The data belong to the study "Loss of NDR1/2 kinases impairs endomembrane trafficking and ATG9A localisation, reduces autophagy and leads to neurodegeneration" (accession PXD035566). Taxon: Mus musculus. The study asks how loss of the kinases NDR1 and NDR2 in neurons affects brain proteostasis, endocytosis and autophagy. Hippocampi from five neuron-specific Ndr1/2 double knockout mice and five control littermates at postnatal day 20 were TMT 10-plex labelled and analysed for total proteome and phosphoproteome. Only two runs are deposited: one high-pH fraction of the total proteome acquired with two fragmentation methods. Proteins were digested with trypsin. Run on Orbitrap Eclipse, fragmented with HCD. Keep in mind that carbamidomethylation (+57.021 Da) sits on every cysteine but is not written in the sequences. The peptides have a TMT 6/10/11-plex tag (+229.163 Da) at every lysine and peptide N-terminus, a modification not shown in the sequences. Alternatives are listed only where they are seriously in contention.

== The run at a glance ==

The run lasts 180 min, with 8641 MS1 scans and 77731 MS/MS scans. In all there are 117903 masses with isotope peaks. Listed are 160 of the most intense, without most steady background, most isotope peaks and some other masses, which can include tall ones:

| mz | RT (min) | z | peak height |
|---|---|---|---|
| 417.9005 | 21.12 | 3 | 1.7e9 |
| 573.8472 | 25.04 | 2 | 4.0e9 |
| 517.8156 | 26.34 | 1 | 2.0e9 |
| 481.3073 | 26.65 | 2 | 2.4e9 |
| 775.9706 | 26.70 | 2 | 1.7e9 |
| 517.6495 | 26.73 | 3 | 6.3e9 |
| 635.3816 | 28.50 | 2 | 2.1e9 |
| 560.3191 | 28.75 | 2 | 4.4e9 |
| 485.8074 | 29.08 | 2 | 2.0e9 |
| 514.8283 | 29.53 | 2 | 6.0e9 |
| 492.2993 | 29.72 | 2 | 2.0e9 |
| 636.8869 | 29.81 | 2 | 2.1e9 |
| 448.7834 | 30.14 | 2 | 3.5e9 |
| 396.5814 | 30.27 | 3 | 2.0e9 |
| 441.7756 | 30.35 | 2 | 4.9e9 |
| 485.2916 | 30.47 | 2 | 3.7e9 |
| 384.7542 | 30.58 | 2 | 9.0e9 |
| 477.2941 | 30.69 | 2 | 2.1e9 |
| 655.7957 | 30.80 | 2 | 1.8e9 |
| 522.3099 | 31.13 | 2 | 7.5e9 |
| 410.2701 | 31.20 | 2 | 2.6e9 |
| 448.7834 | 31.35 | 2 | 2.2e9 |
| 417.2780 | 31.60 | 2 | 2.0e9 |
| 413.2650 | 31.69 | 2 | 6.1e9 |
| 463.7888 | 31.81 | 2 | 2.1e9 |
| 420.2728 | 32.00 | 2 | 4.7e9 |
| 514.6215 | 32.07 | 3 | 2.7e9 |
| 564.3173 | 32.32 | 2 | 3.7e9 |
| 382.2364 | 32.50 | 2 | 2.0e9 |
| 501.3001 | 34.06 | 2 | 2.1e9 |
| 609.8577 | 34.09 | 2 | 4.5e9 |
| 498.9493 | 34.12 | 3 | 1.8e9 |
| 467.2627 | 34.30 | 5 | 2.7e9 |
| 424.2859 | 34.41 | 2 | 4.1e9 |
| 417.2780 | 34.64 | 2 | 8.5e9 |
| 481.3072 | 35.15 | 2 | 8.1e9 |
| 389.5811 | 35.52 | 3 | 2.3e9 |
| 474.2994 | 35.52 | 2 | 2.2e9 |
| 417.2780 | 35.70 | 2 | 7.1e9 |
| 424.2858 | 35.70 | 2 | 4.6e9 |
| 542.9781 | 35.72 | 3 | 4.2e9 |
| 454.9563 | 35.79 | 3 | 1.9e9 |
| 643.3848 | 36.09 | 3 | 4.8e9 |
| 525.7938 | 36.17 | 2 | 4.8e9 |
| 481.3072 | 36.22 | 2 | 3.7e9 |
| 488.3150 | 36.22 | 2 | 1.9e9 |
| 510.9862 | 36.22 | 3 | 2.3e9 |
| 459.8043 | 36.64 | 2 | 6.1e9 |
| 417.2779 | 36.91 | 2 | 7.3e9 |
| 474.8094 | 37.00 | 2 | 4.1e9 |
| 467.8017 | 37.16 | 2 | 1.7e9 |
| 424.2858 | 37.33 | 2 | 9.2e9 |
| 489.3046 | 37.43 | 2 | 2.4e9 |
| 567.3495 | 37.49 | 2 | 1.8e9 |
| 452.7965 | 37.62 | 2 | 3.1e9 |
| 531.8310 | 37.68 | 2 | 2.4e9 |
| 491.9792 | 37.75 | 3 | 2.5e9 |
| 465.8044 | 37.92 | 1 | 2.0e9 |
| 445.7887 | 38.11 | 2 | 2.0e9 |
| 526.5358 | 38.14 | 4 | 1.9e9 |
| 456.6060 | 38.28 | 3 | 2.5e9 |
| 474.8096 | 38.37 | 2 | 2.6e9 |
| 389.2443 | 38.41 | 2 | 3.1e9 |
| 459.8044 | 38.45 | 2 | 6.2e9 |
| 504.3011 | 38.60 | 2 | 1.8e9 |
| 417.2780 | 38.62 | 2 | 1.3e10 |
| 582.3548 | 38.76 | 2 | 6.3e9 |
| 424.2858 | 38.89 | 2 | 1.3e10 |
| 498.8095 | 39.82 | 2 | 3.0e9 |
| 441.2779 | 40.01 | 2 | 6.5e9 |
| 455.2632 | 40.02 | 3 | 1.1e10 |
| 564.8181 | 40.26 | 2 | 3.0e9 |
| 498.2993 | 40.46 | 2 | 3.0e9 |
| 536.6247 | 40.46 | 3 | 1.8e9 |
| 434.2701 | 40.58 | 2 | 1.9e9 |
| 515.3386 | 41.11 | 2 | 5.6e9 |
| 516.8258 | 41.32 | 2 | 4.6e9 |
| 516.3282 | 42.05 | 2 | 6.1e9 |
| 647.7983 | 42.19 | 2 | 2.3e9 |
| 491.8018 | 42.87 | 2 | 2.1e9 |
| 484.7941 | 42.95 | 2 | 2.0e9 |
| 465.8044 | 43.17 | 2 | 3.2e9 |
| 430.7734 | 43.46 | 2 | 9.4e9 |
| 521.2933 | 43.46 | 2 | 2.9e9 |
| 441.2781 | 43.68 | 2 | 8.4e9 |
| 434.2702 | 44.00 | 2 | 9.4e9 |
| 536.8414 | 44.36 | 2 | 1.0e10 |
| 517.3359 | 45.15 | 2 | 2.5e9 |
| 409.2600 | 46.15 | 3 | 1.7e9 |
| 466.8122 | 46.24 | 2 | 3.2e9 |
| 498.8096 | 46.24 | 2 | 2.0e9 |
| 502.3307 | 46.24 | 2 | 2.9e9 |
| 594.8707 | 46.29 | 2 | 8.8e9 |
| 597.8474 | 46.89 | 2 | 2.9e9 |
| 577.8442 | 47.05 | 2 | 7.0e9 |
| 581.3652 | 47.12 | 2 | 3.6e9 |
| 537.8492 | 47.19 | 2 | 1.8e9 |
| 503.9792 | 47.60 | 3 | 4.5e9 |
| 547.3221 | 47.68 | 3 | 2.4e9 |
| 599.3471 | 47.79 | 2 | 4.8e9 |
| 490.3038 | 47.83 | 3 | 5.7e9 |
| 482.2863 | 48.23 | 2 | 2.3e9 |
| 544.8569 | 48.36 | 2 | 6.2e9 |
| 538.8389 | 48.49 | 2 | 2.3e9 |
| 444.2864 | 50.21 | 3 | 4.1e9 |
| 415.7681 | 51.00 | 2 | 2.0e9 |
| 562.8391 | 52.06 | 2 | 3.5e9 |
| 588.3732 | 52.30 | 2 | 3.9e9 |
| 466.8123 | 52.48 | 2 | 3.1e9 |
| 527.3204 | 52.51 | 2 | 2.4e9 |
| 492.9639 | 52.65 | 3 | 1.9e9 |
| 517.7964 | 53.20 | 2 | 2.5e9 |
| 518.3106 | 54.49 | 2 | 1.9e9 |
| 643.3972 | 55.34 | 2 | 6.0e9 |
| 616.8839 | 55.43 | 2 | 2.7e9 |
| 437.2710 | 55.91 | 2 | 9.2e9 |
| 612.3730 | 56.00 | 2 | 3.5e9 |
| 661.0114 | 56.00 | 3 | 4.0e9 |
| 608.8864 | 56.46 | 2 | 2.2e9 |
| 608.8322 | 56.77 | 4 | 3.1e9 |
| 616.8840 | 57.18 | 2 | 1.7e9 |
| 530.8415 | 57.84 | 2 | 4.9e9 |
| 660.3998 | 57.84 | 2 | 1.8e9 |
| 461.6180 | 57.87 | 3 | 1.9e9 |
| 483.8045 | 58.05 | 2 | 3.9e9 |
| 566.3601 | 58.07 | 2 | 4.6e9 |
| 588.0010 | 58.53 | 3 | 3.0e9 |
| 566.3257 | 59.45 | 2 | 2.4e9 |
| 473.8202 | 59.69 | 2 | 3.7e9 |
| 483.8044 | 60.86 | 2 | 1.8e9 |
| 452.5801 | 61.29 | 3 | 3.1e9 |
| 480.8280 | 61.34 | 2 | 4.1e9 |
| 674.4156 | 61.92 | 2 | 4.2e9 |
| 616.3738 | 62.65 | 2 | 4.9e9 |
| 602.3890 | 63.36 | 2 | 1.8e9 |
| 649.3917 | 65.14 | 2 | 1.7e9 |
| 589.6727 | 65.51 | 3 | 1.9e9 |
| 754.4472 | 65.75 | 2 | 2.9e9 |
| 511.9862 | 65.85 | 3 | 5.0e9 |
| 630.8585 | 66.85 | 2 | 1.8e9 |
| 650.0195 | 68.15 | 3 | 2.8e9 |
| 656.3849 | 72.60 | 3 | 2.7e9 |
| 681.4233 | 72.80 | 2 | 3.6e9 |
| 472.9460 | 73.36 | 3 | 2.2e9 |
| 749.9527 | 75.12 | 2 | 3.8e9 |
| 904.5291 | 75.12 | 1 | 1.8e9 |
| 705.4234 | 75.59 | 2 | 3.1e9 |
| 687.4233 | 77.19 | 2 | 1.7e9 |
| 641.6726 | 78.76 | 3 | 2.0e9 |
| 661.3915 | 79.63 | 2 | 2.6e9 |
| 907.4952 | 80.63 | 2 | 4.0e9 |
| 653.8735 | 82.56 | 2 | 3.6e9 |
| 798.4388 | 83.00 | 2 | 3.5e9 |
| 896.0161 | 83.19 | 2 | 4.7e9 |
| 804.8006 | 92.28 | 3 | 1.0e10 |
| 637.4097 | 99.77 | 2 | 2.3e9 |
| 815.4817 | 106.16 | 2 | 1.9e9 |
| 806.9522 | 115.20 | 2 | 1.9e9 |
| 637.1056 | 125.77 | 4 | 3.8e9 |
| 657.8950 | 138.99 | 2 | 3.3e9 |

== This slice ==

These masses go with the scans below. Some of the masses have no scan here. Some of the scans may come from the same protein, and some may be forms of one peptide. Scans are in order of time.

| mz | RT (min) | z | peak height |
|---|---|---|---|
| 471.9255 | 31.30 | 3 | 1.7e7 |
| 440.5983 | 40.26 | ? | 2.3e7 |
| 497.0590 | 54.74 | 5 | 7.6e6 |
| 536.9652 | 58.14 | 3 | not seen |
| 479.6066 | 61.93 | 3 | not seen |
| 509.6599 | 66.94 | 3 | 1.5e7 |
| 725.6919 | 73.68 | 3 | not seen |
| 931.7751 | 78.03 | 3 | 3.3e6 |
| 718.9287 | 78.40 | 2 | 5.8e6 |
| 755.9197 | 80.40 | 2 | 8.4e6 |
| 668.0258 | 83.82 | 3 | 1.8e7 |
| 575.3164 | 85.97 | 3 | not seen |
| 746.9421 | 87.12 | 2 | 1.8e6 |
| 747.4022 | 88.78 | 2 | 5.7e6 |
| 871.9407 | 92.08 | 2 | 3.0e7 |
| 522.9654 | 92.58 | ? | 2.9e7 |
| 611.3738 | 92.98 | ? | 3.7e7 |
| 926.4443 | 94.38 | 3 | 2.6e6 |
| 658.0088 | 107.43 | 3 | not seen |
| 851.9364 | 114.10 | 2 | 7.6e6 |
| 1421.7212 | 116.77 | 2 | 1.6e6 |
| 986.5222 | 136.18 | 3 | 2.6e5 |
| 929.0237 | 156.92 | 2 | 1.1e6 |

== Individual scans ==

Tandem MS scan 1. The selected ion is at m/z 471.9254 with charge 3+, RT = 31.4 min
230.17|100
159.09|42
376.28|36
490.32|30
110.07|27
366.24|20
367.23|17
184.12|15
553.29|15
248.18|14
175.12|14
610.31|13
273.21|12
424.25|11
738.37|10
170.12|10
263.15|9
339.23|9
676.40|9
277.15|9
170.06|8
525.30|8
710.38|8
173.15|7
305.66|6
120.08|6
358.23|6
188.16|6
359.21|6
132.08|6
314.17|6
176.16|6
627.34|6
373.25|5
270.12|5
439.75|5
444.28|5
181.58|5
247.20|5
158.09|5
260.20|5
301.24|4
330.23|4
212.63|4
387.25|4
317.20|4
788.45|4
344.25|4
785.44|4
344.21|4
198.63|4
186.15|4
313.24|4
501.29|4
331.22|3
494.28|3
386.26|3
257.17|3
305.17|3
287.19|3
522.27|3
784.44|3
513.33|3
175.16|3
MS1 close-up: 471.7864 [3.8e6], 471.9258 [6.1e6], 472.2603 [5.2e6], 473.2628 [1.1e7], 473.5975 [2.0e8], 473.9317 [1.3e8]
Top hit: HGEGQWNK, 0.99
From: Bisphosphoglycerate mutase (Bpgm, P15327)
Annotated peaks:
imm(H): 110.07
imm(W): 159.09
b1(2+): 184.12
b2(2+): 212.63
cleaved tag: 230.17
b3(2+): 277.15
b4(2+): 305.66
a1: 339.23
b1: 367.23
y1: 376.28
b2: 424.25
y2: 490.32
a3: 525.30
b3: 553.29
b4: 610.31
y3: 676.40
a5: 710.38
b5: 738.37

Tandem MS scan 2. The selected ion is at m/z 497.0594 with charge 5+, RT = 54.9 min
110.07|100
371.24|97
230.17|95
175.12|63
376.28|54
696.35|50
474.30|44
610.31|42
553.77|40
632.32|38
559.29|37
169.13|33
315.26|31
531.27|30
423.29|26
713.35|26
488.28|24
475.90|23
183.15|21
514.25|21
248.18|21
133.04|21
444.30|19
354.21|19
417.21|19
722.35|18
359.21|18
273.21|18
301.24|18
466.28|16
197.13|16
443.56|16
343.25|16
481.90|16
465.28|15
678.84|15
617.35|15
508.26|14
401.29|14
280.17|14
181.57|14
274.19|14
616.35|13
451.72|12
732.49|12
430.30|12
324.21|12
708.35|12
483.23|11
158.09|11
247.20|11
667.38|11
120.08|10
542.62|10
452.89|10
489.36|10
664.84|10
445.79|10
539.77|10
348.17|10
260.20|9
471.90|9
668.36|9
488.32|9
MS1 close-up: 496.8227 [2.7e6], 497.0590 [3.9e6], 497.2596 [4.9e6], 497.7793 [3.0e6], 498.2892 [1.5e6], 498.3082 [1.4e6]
Top hit: EAEHHCLLHSPIPVTCPVR, 0.99
From: Palmitoyl-protein thioesterase ABHD10, mitochondrial (Abhd10, Q6PE15)
Annotated peaks:
imm(H): 110.07
imm(C(cam)): 133.04
y1-NH3: 158.09
PV-CO internal: 169.13
y1: 175.12
PV internal: 197.13
cleaved tag: 230.17
y2: 274.19
y3-NH3: 354.21
b1: 359.21
y3: 371.24
b5(2+): 417.21
b9(3+): 452.89
b10(3+): 481.90
b11(3+): 514.25
y4: 531.27
b7(2+): 553.77
b3: 559.29
b8(2+): 610.31
y5: 632.32
a4: 668.36
b9(2+): 678.84
b4: 696.35
y18(3+): 708.35
b10-H2O(2+): 713.35
b10(2+): 722.35

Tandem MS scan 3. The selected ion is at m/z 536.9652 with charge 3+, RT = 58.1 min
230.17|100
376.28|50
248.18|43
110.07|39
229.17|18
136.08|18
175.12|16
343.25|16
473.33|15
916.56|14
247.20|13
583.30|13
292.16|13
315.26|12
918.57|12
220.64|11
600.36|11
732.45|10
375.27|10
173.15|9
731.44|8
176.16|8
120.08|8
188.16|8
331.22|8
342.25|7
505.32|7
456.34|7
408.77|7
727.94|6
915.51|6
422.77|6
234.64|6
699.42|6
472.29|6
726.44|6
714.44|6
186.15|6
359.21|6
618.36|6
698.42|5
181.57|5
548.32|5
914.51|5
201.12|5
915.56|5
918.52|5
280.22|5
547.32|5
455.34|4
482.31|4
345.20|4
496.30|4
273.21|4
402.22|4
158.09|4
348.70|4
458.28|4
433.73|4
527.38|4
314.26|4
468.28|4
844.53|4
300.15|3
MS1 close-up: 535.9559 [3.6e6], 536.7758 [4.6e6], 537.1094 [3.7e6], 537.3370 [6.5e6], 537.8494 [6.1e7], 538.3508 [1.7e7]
Top hit: no reliable match

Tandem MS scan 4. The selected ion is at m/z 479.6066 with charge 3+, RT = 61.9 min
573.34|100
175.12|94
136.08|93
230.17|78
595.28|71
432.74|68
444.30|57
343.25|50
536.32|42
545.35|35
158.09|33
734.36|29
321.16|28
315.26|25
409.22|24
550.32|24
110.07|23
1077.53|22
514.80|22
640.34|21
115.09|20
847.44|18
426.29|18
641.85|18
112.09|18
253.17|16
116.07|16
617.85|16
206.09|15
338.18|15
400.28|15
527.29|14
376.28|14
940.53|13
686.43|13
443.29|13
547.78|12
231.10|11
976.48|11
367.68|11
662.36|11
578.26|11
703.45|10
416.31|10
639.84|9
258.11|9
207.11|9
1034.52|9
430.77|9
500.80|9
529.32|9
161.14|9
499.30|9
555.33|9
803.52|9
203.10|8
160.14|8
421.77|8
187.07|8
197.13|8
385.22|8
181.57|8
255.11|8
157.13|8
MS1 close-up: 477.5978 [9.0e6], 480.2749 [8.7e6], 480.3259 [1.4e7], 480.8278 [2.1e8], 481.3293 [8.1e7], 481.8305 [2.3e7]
Top hit: LTELRDAAYR, 0.99
From: Kelch repeat and BTB domain-containing protein 11 (Kbtbd11, Q8BNW9)
Annotated peaks:
imm(R-NH3): 112.09
imm(Y): 136.08
y1-NH3: 158.09
y1: 175.12
DA internal: 187.07
TE-CO internal: 203.10
cleaved tag: 230.17
TE internal: 231.10
DAA internal: 258.11
a1: 315.26
y2-NH3: 321.16
y2: 338.18
b1: 343.25
y6-NH3(2+): 367.68
LRD internal: 385.22
y3: 409.22
a2: 416.31
b5(2+): 421.77
b2-H2O: 426.29
y7(2+): 432.74
b2: 444.30
b7(2+): 514.80
a3: 545.35
y9(2+): 547.78
b8(2+): 550.32
b3-H2O: 555.33
b3: 573.34
y5-NH3: 578.26
y5: 595.28
b4: 686.43
y6-NH3: 734.36
y7-NH3: 847.44
b6-NH3: 940.53
y8-NH3: 976.48
y9-NH3: 1077.53

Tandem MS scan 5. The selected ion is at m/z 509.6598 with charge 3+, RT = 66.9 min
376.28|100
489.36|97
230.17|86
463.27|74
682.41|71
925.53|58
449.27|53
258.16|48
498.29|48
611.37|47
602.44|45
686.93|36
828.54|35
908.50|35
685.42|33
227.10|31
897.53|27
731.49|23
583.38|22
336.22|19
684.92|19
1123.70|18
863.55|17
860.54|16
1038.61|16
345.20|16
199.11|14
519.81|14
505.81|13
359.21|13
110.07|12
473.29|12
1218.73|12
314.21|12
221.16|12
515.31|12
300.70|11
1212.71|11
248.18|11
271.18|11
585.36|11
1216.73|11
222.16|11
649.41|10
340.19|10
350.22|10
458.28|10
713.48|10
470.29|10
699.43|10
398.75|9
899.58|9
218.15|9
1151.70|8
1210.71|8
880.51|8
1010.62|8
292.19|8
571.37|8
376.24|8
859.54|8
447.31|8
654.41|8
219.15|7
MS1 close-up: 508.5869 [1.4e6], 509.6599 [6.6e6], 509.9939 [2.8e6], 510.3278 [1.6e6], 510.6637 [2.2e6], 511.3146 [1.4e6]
Top hit: ERIAPEILK, 0.99
From: Bisphosphoglycerate mutase (Bpgm, P15327)
Annotated peaks:
PE-CO internal: 199.11
PE internal: 227.10
cleaved tag: 230.17
b2(2+): 258.16
PEI internal: 340.19
b4(2+): 350.22
b1: 359.21
y1: 376.28
b5(2+): 398.75
b6(2+): 463.27
y2: 489.36
b2-NH3: 498.29
b2: 515.31
b7(2+): 519.81
y3: 602.44
b3-NH3: 611.37
b4-NH3: 682.41
b4: 699.43
y4-H2O: 713.48
y4: 731.49
y5: 828.54
a6: 897.53
y6: 899.58
b6-NH3: 908.50
b6: 925.53
a7: 1010.62
b7: 1038.61
a8: 1123.70
b8: 1151.70

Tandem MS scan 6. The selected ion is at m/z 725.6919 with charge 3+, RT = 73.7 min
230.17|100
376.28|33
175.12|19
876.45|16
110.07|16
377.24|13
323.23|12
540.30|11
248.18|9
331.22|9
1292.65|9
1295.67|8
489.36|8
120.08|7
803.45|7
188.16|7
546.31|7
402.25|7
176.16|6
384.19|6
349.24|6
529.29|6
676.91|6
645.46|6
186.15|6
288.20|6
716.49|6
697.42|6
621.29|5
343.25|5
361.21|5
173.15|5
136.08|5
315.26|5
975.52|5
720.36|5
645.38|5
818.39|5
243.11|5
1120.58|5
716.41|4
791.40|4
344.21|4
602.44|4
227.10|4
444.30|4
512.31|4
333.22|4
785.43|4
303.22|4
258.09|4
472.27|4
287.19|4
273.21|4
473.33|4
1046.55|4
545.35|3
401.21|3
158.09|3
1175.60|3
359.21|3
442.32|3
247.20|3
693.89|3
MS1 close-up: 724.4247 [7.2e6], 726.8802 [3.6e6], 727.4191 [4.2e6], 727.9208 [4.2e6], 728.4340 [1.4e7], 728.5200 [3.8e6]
Top hit: FYPCEECAEDIRK, 0.90
From: FAD-linked sulfhydryl oxidase ALR (Gfer, P56213)
Annotated peaks:
imm(F): 120.08
imm(Y): 136.08
cleaved tag: 230.17
y3(2+): 323.23
a1: 349.24
y1: 376.28
b1: 377.24
y6-NH3(2+): 472.27
a2: 512.31
b2: 540.30
y3: 645.46
y11(2+): 818.39
Apparently also in the isolation window: TITSEDVAEM[Oxidation]HNILK/3 at m/z 725.73, with b2 444.30, y2 489.36, b3 545.35, y3 602.44, y4 716.49, b6 876.45, b7 975.52, b8 1046.55, b9 1175.60

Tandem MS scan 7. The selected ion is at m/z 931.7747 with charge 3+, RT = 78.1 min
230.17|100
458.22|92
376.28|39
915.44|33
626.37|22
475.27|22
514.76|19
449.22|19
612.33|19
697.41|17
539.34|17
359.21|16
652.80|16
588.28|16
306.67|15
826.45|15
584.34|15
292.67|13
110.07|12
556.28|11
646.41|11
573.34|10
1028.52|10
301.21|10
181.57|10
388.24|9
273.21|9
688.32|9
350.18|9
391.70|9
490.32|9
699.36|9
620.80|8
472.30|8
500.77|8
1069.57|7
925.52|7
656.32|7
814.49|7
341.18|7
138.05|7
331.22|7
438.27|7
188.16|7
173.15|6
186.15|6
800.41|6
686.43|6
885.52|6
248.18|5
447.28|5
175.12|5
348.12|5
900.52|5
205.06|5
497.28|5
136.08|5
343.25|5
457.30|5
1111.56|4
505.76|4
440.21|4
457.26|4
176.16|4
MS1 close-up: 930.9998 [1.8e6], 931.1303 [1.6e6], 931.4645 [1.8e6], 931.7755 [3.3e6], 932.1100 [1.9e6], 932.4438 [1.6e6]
Top hit: ASSHSTDLM[Oxidation]EAMAM[Oxidation]GSVEASYK, 0.60 or ASSHSTDLM[Oxidation]EAM[Oxidation]AMGSVEASYK, 0.40
Same sequence; the site is what is uncertain.
From: Isoform M1 of Pyruvate kinase PKM (Pkm, P52480-2)
Annotated peaks (first sequence):
imm(H): 110.07
imm(Y): 136.08
M[Oxidation]G internal: 205.06
cleaved tag: 230.17
a1: 273.21
b1: 301.21
b4(2+): 306.67
b5-H2O(2+): 341.18
M[Oxidation]EA internal: 348.12
b5(2+): 350.18
y1: 376.28
b2: 388.24
b6-H2O(2+): 391.70
a3: 447.28
b7-H2O(2+): 449.22
b3-H2O: 457.26
b7(2+): 458.22
b3: 475.27
b8-H2O(2+): 505.76
b8(2+): 514.76
y2: 539.34
a4: 584.34
b9(2+): 588.28
b4: 612.33
y3: 626.37
b10(2+): 652.80
b11(2+): 688.32
y4: 697.41
b5: 699.36
b6: 800.41
y5: 826.45
b7: 915.44
y6: 925.52
b8: 1028.52
y8: 1069.57
b9-CH4SO: 1111.56
Apparently also in the isolation window: ELTLQAM[Oxidation]ADGVNK/2 at m/z 932.52, with b2 472.30, y2 490.32, b3 573.34, y4 646.41, b4 686.43, b5 814.49, b6 885.52

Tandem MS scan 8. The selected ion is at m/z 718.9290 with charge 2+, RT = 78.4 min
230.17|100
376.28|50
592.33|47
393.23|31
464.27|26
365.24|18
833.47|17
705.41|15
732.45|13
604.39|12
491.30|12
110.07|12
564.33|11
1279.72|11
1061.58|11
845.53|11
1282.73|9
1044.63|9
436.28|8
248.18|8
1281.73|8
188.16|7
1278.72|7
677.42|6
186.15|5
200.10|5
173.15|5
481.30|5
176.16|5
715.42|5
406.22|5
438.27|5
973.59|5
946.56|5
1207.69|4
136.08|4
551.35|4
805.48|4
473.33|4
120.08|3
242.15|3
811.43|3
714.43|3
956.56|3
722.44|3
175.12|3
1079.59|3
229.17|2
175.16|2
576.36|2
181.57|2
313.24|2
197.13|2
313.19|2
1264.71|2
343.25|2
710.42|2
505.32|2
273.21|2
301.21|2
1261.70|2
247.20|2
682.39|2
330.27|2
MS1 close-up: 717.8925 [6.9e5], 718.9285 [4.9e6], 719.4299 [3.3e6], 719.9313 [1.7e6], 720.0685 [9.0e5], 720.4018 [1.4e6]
Top hit: YAQIQLDK, 0.99
From: Beclin-1 (Becn1, O88597)
Annotated peaks:
imm(Y): 136.08
AQ internal: 200.10
cleaved tag: 230.17
QI internal: 242.15
AQI internal: 313.19
a1: 365.24
y1: 376.28
b1: 393.23
a2: 436.28
b2: 464.27
y2: 491.30
a3: 564.33
b3: 592.33
y3: 604.39
a4: 677.42
b4: 705.41
p-NH3(2+): 710.42
y4-H2O: 714.43
y4-NH3: 715.42
y4: 732.45
a5: 805.48
b5: 833.47
y5: 845.53
b6: 946.56
y6-NH3: 956.56
y6: 973.59
y7: 1044.63
b7: 1061.58
Apparently also in the isolation window: AHLMEIQVNGGTVAEK/3 at m/z 719.07, with b2 438.27, y2 505.32, b3 551.35, y3 576.36, b4 682.39, b5 811.43

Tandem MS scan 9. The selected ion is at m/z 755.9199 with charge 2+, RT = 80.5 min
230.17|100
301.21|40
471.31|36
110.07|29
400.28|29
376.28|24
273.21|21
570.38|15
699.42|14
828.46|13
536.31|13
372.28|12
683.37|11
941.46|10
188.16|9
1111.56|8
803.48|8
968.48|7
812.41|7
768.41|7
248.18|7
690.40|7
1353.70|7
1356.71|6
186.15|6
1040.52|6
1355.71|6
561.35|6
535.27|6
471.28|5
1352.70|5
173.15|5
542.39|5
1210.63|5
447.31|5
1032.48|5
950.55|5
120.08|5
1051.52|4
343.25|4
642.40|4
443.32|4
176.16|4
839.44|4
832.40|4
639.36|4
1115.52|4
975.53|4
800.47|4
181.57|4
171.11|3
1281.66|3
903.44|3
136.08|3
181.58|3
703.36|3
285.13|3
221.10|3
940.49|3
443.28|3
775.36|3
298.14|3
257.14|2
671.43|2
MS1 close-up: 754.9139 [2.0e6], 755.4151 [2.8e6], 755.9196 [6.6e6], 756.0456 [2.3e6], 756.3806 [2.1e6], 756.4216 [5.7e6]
Top hit: AVAVEEFCK, 0.99
From: Palmitoyl-protein thioesterase ABHD10, mitochondrial (Abhd10, Q6PE15)
Annotated peaks:
imm(F): 120.08
VA internal: 171.11
cleaved tag: 230.17
a1: 273.21
b1: 301.21
a2: 372.28
y1: 376.28
b2: 400.28
a3: 443.32
b3: 471.31
y2: 536.31
a4: 542.39
b4: 570.38
a5: 671.43
y3: 683.37
b5: 699.42
a6: 800.47
y4: 812.41
b6: 828.46
y5: 941.46
b7: 975.53
y6: 1040.52
y7: 1111.56
y8: 1210.63
Apparently also in the isolation window: GM[Oxidation]TPAEAEM[Oxidation]HFLENAK/3 at m/z 756.05, with y2 447.31, b3 535.27, y3 561.35, y4 690.40, b5 703.36, y5 803.48, b6 832.40, b7 903.44, y6 950.55, b8 1032.48

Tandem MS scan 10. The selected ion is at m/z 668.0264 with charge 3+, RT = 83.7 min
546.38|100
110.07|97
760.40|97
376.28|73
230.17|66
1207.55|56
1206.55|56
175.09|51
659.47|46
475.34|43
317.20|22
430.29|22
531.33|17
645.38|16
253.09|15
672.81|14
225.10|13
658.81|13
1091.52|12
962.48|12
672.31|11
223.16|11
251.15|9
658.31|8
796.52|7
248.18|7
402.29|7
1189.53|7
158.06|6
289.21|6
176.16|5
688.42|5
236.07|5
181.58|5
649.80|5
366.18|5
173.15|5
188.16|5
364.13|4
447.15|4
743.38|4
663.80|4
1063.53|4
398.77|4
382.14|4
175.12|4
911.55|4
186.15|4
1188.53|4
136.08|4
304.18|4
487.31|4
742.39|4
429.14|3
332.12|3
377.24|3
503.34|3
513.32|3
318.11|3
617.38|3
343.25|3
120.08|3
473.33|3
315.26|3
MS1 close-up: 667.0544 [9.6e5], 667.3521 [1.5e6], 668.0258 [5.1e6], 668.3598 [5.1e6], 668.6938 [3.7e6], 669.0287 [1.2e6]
Top hit: unassigned

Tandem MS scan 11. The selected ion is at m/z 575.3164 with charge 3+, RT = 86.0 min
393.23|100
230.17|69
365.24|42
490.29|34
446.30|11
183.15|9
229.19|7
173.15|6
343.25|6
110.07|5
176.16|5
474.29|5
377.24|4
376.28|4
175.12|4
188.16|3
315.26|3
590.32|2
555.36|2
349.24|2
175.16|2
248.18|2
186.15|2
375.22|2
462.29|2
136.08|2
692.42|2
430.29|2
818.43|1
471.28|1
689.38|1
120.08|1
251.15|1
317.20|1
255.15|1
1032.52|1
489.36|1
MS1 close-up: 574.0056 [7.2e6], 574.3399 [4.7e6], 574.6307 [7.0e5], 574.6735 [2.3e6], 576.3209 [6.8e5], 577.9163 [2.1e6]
Top hit: SICVEVDHGLLPR, 0.90
From: Thyroid hormone-inducible hepatic protein (Thrsp, Q62264)
Annotated peaks:
imm(H): 110.07
y1: 175.12
cleaved tag: 230.17
y2-NH3: 255.15
b1: 317.20
b2: 430.29
y5: 555.36
b3: 590.32
b4: 689.38
y6: 692.42
b5: 818.43
b7: 1032.52

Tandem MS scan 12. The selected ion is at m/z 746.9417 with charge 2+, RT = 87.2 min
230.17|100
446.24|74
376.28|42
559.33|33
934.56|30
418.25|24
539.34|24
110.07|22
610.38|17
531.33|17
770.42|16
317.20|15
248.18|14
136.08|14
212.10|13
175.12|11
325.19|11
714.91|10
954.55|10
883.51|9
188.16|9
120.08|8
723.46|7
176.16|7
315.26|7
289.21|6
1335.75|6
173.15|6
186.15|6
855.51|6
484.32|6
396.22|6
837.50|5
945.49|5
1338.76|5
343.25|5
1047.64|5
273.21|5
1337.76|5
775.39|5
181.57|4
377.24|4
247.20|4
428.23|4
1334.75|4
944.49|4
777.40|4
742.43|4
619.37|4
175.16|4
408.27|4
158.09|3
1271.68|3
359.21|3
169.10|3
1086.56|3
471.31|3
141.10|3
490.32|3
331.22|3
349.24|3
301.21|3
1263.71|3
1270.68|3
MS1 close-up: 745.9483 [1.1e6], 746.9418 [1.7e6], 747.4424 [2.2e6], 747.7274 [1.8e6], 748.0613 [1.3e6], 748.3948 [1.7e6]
Top hit: SELPNLAYK, 0.99
From: Palmitoyl-protein thioesterase ABHD10, mitochondrial (Abhd10, Q6PE15)
Annotated peaks:
imm(Y): 136.08
PN internal: 212.10
cleaved tag: 230.17
a1: 289.21
b1: 317.20
LPN internal: 325.19
y1: 376.28
PNLA internal: 396.22
a2: 418.25
b2-H2O: 428.23
b2: 446.24
a3: 531.33
y2: 539.34
b3: 559.33
y3: 610.38
y4: 723.46
a5: 742.43
b5: 770.42
y5: 837.50
a6: 855.51
b6: 883.51
y6: 934.56
b7: 954.55
y7: 1047.64

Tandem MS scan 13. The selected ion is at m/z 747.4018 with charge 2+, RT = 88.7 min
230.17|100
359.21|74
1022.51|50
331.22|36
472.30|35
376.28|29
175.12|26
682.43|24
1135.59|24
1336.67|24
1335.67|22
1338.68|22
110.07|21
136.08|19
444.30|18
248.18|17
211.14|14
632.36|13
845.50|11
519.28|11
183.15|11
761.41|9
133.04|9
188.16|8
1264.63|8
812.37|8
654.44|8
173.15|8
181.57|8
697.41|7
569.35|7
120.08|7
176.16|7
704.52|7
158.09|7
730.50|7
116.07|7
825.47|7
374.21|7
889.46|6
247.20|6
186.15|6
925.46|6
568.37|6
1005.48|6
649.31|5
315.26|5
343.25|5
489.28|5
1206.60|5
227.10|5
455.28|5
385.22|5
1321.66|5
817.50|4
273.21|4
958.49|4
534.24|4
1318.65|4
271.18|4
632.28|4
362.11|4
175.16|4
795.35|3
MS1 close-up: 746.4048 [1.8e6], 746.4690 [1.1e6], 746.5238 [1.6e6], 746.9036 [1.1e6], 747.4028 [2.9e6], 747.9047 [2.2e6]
Top hit: ELPLYCSGGLR, 0.99
From: Beclin-1 (Becn1, O88597)
Annotated peaks:
imm(C(cam)): 133.04
imm(Y): 136.08
y1-NH3: 158.09
y1: 175.12
LP-CO internal: 183.15
LP internal: 211.14
cleaved tag: 230.17
y2-NH3: 271.18
a1: 331.22
b1: 359.21
CSGG internal: 362.11
PLY internal: 374.21
y4-NH3: 385.22
a2: 444.30
b2: 472.30
y5: 489.28
PLYC internal: 534.24
b3: 569.35
y6-NH3: 632.28
y6: 649.31
a4: 654.44
b4: 682.43
y7-NH3: 795.35
y7: 812.37
a5: 817.50
b5: 845.50
y8: 925.46
y9-NH3: 1005.48
y9: 1022.51
y10: 1135.59
b9: 1206.60

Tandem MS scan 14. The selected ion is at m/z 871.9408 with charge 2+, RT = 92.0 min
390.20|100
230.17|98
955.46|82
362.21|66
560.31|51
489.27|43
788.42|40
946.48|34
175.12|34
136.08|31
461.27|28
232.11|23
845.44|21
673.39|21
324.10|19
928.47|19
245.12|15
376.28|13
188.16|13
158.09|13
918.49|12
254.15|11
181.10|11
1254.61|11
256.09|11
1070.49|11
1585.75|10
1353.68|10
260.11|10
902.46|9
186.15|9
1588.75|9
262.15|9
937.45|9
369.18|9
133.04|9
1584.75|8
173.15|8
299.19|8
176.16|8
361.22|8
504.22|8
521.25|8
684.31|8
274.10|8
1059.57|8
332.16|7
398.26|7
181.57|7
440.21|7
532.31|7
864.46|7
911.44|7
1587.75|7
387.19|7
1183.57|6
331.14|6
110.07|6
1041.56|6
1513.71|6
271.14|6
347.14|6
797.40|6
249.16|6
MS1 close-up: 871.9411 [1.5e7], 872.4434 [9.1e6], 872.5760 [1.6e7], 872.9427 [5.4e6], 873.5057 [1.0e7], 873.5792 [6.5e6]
Top hit: CVALDGTIYCVSR, 0.99
From: Kelch repeat and BTB domain-containing protein 11 (Kbtbd11, Q8BNW9)
Annotated peaks:
imm(C(cam)): 133.04
imm(Y): 136.08
y1-NH3: 158.09
y1: 175.12
cleaved tag: 230.17
CV-CO internal: 232.11
y2-NH3: 245.12
DGT-H2O internal: 256.09
CV internal: 260.11
y2: 262.15
DGT internal: 274.10
YC internal: 324.10
CVS internal: 347.14
y3: 361.22
a1: 362.21
LDGT internal: 387.19
b1: 390.20
a2: 461.27
b2: 489.27
y4-NH3: 504.22
y4: 521.25
a3: 532.31
b3: 560.31
b4: 673.39
y5: 684.31
b5: 788.42
y6: 797.40
b6: 845.44
a7: 918.49
b7-H2O: 928.47
y8-H2O: 937.45
b7: 946.48
y8: 955.46
b8-H2O: 1041.56
b8: 1059.57
y9: 1070.49
y10: 1183.57
y11: 1254.61
y12: 1353.68

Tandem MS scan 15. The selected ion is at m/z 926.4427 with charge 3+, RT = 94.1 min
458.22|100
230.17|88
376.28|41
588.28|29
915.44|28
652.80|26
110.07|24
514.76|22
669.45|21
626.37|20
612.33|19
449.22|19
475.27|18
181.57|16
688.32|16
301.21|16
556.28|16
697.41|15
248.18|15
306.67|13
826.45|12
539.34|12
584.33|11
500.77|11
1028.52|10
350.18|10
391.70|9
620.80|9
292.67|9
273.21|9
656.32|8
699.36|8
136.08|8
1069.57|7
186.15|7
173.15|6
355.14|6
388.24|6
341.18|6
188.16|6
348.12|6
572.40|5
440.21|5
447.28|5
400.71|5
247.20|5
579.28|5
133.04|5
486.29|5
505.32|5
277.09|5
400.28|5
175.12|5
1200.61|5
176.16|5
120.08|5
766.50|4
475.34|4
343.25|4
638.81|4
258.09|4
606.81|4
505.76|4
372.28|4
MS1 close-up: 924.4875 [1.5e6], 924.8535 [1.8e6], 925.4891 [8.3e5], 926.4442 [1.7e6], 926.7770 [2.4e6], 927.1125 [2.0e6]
Top hit: ASSHSTDLM[Oxidation]EAMAMGSVEASYK, 0.99
From: Isoform M1 of Pyruvate kinase PKM (Pkm, P52480-2)
Annotated peaks:
imm(H): 110.07
imm(Y): 136.08
cleaved tag: 230.17
a1: 273.21
M[Oxidation]E internal: 277.09
b1: 301.21
b4(2+): 306.67
b5-H2O(2+): 341.18
M[Oxidation]EA internal: 348.12
b5(2+): 350.18
y1: 376.28
b2: 388.24
b6-H2O(2+): 391.70
b6(2+): 400.71
a3: 447.28
b7-H2O(2+): 449.22
b7(2+): 458.22
b3: 475.27
b8-H2O(2+): 505.76
b8(2+): 514.76
y2: 539.34
b9-H2O(2+): 579.28
a4: 584.33
b9(2+): 588.28
b4: 612.33
y3: 626.37
b10(2+): 652.80
b11(2+): 688.32
y4: 697.41
b5: 699.36
y5: 826.45
b7: 915.44
b8: 1028.52
y8: 1069.57
y9: 1200.61

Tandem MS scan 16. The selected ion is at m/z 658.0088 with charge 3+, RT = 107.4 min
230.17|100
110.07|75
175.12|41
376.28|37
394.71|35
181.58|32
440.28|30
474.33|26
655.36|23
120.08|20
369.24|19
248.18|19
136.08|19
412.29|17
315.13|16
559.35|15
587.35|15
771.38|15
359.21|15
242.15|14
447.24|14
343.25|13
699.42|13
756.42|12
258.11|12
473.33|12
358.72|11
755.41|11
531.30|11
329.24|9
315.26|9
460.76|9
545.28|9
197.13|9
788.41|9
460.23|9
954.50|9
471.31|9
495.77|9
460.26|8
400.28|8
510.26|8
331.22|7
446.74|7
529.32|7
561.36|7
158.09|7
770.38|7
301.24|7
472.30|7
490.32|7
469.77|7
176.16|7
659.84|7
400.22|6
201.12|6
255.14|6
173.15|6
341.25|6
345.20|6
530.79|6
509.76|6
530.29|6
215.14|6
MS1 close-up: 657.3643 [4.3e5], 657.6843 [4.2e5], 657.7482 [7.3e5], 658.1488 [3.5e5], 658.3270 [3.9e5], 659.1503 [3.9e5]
Top hit: ERSADMVALDGFLYR, 0.99
From: Kelch repeat and BTB domain-containing protein 11 (Kbtbd11, Q8BNW9)
Annotated peaks:
imm(F): 120.08
imm(Y): 136.08
y1-NH3: 158.09
y1: 175.12
cleaved tag: 230.17
a1: 331.22
b1: 359.21
b5(2+): 394.71
b6(2+): 460.23
b7(2+): 509.76
b8(2+): 545.28
y5: 655.36
y6: 770.38
b5-NH3: 771.38
b5: 788.41
y8: 954.50

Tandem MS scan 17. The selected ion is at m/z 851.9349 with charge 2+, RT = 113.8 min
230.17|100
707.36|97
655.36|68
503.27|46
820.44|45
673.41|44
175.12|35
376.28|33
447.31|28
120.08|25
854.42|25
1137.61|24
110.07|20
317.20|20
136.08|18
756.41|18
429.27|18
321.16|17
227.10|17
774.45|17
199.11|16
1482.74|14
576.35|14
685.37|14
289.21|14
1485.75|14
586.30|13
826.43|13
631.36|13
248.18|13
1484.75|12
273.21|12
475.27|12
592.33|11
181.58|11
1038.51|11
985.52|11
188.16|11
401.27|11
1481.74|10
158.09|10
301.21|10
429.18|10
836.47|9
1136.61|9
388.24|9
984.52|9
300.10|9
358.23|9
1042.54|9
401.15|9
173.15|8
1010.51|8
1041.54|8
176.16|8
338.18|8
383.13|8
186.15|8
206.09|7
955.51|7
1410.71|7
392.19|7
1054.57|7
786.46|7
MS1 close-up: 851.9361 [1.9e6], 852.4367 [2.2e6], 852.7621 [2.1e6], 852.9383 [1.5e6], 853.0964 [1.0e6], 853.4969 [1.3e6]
Top hit: SADM[Oxidation]VALDGFLYR, 0.99
From: Kelch repeat and BTB domain-containing protein 11 (Kbtbd11, Q8BNW9)
Annotated peaks:
imm(F): 120.08
imm(Y): 136.08
y1-NH3: 158.09
y1: 175.12
cleaved tag: 230.17
a1: 289.21
b1: 317.20
y2-NH3: 321.16
y2: 338.18
b2: 388.24
a3: 475.27
b3: 503.27
b4-CH4SO: 586.30
y5: 655.36
b5-CH4SO: 685.37
b6-CH4SO: 756.41
b8-CH4SO: 984.52
b8-CH4SO 13C: 985.52
b9-CH4SO: 1041.54
b9-CH4SO 13C: 1042.54
y10-CH4SO: 1136.61

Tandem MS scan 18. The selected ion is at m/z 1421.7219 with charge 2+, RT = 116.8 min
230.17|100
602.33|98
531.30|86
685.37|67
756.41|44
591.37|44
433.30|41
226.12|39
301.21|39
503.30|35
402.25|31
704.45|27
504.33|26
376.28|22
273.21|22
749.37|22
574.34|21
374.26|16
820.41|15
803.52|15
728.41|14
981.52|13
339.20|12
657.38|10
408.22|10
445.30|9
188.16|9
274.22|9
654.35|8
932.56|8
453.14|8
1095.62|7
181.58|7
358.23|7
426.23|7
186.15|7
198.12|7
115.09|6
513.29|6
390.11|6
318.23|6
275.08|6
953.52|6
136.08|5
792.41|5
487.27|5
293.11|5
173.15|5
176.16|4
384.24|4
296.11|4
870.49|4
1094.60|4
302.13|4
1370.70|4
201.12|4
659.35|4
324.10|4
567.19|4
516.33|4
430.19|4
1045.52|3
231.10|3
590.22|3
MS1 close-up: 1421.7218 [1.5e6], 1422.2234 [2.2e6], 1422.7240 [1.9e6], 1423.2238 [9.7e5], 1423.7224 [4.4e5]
Top hit: ATEAM[Oxidation]APQLSLDNCYEVLSAGK, 0.99
From: Kelch repeat and BTB domain-containing protein 11 (Kbtbd11, Q8BNW9)
Annotated peaks:
imm(Y): 136.08
PQ-CO internal: 198.12
LS internal: 201.12
PQ internal: 226.12
cleaved tag: 230.17
TE internal: 231.10
a1: 273.21
NC internal: 275.08
YE internal: 293.11
CY-CO internal: 296.11
b1: 301.21
TEA internal: 302.13
CY internal: 324.10
PQL internal: 339.20
a2: 374.26
y1: 376.28
b2-H2O: 384.24
DNC internal: 390.11
b2: 402.25
PQLS internal: 426.23
SLDN internal: 430.19
y2: 433.30
CYE internal: 453.14
a3: 503.30
y3: 504.33
b3-H2O: 513.29
b3: 531.30
NCYE internal: 567.19
y4-NH3: 574.34
y4: 591.37
b4: 602.33
PQLSLD internal: 654.35
b5-CH4SO: 685.37
y5: 704.45
b5: 749.37
b6-CH4SO: 756.41
a6: 792.41
y6: 803.52
b6: 820.41
y7: 932.56
b8-CH4SO: 981.52
b8: 1045.52
b9-CH4SO: 1094.60
y8: 1095.62

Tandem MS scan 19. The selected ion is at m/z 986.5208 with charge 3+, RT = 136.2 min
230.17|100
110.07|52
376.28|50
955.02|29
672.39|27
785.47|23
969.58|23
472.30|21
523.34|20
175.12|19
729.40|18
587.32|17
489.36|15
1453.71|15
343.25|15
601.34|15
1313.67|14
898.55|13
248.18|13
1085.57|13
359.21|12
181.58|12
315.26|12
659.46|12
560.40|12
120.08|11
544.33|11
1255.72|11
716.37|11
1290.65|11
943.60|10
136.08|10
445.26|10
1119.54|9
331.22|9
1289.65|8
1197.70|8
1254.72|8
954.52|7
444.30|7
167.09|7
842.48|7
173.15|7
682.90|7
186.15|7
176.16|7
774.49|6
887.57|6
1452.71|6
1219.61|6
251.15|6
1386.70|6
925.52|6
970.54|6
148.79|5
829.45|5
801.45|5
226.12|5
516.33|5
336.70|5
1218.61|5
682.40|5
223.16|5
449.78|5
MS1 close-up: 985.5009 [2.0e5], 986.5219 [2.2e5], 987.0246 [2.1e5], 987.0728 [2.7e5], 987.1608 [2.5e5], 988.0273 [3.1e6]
Top hit: SQVQLLALDGHLYAVGGECLLSVER via the M+1 peak, 0.65
From: Kelch repeat and BTB domain-containing protein 11 (Kbtbd11, Q8BNW9), if the peptide is right
Annotated peaks:
imm(H): 110.07
imm(Y): 136.08
y1: 175.12
cleaved tag: 230.17
b2: 445.26
a3: 516.33
b3: 544.33
b4: 672.39
b5: 785.47
b6: 898.55
b7: 969.58
y10: 1119.54
b9: 1197.70
y11: 1218.61
y11 13C: 1219.61
b10: 1254.72
b10 13C: 1255.72
y12: 1289.65
y12 13C: 1290.65
y13: 1452.71
y13 13C: 1453.71

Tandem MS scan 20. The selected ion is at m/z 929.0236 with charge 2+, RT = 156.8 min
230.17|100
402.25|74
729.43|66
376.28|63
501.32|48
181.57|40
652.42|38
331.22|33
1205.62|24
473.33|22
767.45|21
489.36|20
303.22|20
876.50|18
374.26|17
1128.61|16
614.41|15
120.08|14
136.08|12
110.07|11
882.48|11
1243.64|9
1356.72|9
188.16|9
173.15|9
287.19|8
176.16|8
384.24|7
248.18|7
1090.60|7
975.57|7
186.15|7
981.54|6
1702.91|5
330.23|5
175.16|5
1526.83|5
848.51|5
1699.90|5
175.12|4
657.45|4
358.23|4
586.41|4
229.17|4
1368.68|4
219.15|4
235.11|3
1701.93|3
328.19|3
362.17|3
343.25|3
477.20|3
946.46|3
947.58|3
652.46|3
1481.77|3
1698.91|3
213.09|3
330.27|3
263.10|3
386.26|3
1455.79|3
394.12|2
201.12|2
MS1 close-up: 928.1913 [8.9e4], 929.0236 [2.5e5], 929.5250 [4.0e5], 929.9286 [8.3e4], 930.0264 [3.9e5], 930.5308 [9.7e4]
Top hit: TAVLDFVDDYLK, 0.99
From: Syntaxin-18 (Stx18, Q8VDS8)
Annotated peaks:
imm(F): 120.08
imm(Y): 136.08
cleaved tag: 230.17
DF-CO internal: 235.11
DF internal: 263.10
a1: 303.22
VLD internal: 328.19
b1: 331.22
DFV internal: 362.17
a2: 374.26
y1: 376.28
b2-H2O: 384.24
DDY internal: 394.12
b2: 402.25
a3: 473.33
DFVD internal: 477.20
y2: 489.36
b3: 501.32
a4: 586.41
b4: 614.41
y3: 652.42
b5: 729.43
y4: 767.45
a6: 848.51
b6: 876.50
y5: 882.48
a7: 947.58
b7: 975.57
y6: 981.54
b8: 1090.60
y7: 1128.61
b9: 1205.62
y8: 1243.64
y9: 1356.72
b10: 1368.68
y10: 1455.79
b11: 1481.77
y11: 1526.83

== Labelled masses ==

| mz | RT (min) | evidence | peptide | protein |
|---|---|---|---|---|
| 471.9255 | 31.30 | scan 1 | HGEGQWNK | Bpgm |
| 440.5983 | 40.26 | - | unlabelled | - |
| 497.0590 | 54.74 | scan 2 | EAEHHCLLHSPIPVTCPVR | Abhd10 |
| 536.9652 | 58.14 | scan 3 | unlabelled | - |
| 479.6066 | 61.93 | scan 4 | LTELRDAAYR | Kbtbd11 |
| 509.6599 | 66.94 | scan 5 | ERIAPEILK | Bpgm |
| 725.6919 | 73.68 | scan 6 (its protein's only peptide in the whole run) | FYPCEECAEDIRK | Gfer (rests on one peptide) |
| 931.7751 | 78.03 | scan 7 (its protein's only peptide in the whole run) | ASSHSTDLM[Oxidation]EAMAM[Oxidation]GSVEASYK (site uncertain) | Pkm (rests on one peptide) |
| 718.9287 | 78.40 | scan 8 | YAQIQLDK | Becn1 |
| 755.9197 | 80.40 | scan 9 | AVAVEEFCK | Abhd10 |
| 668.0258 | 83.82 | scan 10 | unlabelled | - |
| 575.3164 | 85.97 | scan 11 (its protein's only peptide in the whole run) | SICVEVDHGLLPR | Thrsp (rests on one peptide) |
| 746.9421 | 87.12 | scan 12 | SELPNLAYK | Abhd10 |
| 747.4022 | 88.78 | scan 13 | ELPLYCSGGLR | Becn1 |
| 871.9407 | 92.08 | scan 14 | CVALDGTIYCVSR | Kbtbd11 |
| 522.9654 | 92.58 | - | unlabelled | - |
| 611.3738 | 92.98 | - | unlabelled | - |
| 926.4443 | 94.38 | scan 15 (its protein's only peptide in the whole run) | ASSHSTDLM[Oxidation]EAMAMGSVEASYK | Pkm (rests on one peptide) |
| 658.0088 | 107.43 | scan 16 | ERSADMVALDGFLYR | Kbtbd11 |
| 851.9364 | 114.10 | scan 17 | SADM[Oxidation]VALDGFLYR | Kbtbd11 |
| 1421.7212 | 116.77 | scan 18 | ATEAM[Oxidation]APQLSLDNCYEVLSAGK | Kbtbd11 |
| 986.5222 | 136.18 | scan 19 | SQVQLLALDGHLYAVGGECLLSVER via the M+1 peak (uncertain) | Kbtbd11, if the peptide is right |
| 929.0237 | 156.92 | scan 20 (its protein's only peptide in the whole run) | TAVLDFVDDYLK | Stx18 (rests on one peptide) |

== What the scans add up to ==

- Scans 1 and 5: 2 peptides of Bisphosphoglycerate mutase (Bpgm, P15327). These scans cover residues 11-18 and 171-179 of its 259 residues.
- Scans 2, 9 and 12: 3 peptides of Palmitoyl-protein thioesterase ABHD10, mitochondrial (Abhd10, Q6PE15). These scans cover residues 52-60, 84-92 and 215-233 of its 297 residues.
- Scans 4, 14, 16, 17 and 18: 5 peptides of Kelch repeat and BTB domain-containing protein 11 (Kbtbd11, Q8BNW9). These scans cover residues 229-250, 254-263, 496-510 and 563-575 of its 633 residues. Scan 19 may belong here too.
- Scans 8 and 13: 2 peptides of Beclin-1 (Becn1, O88597). These scans cover residues 254-261 and 346-356 of its 448 residues.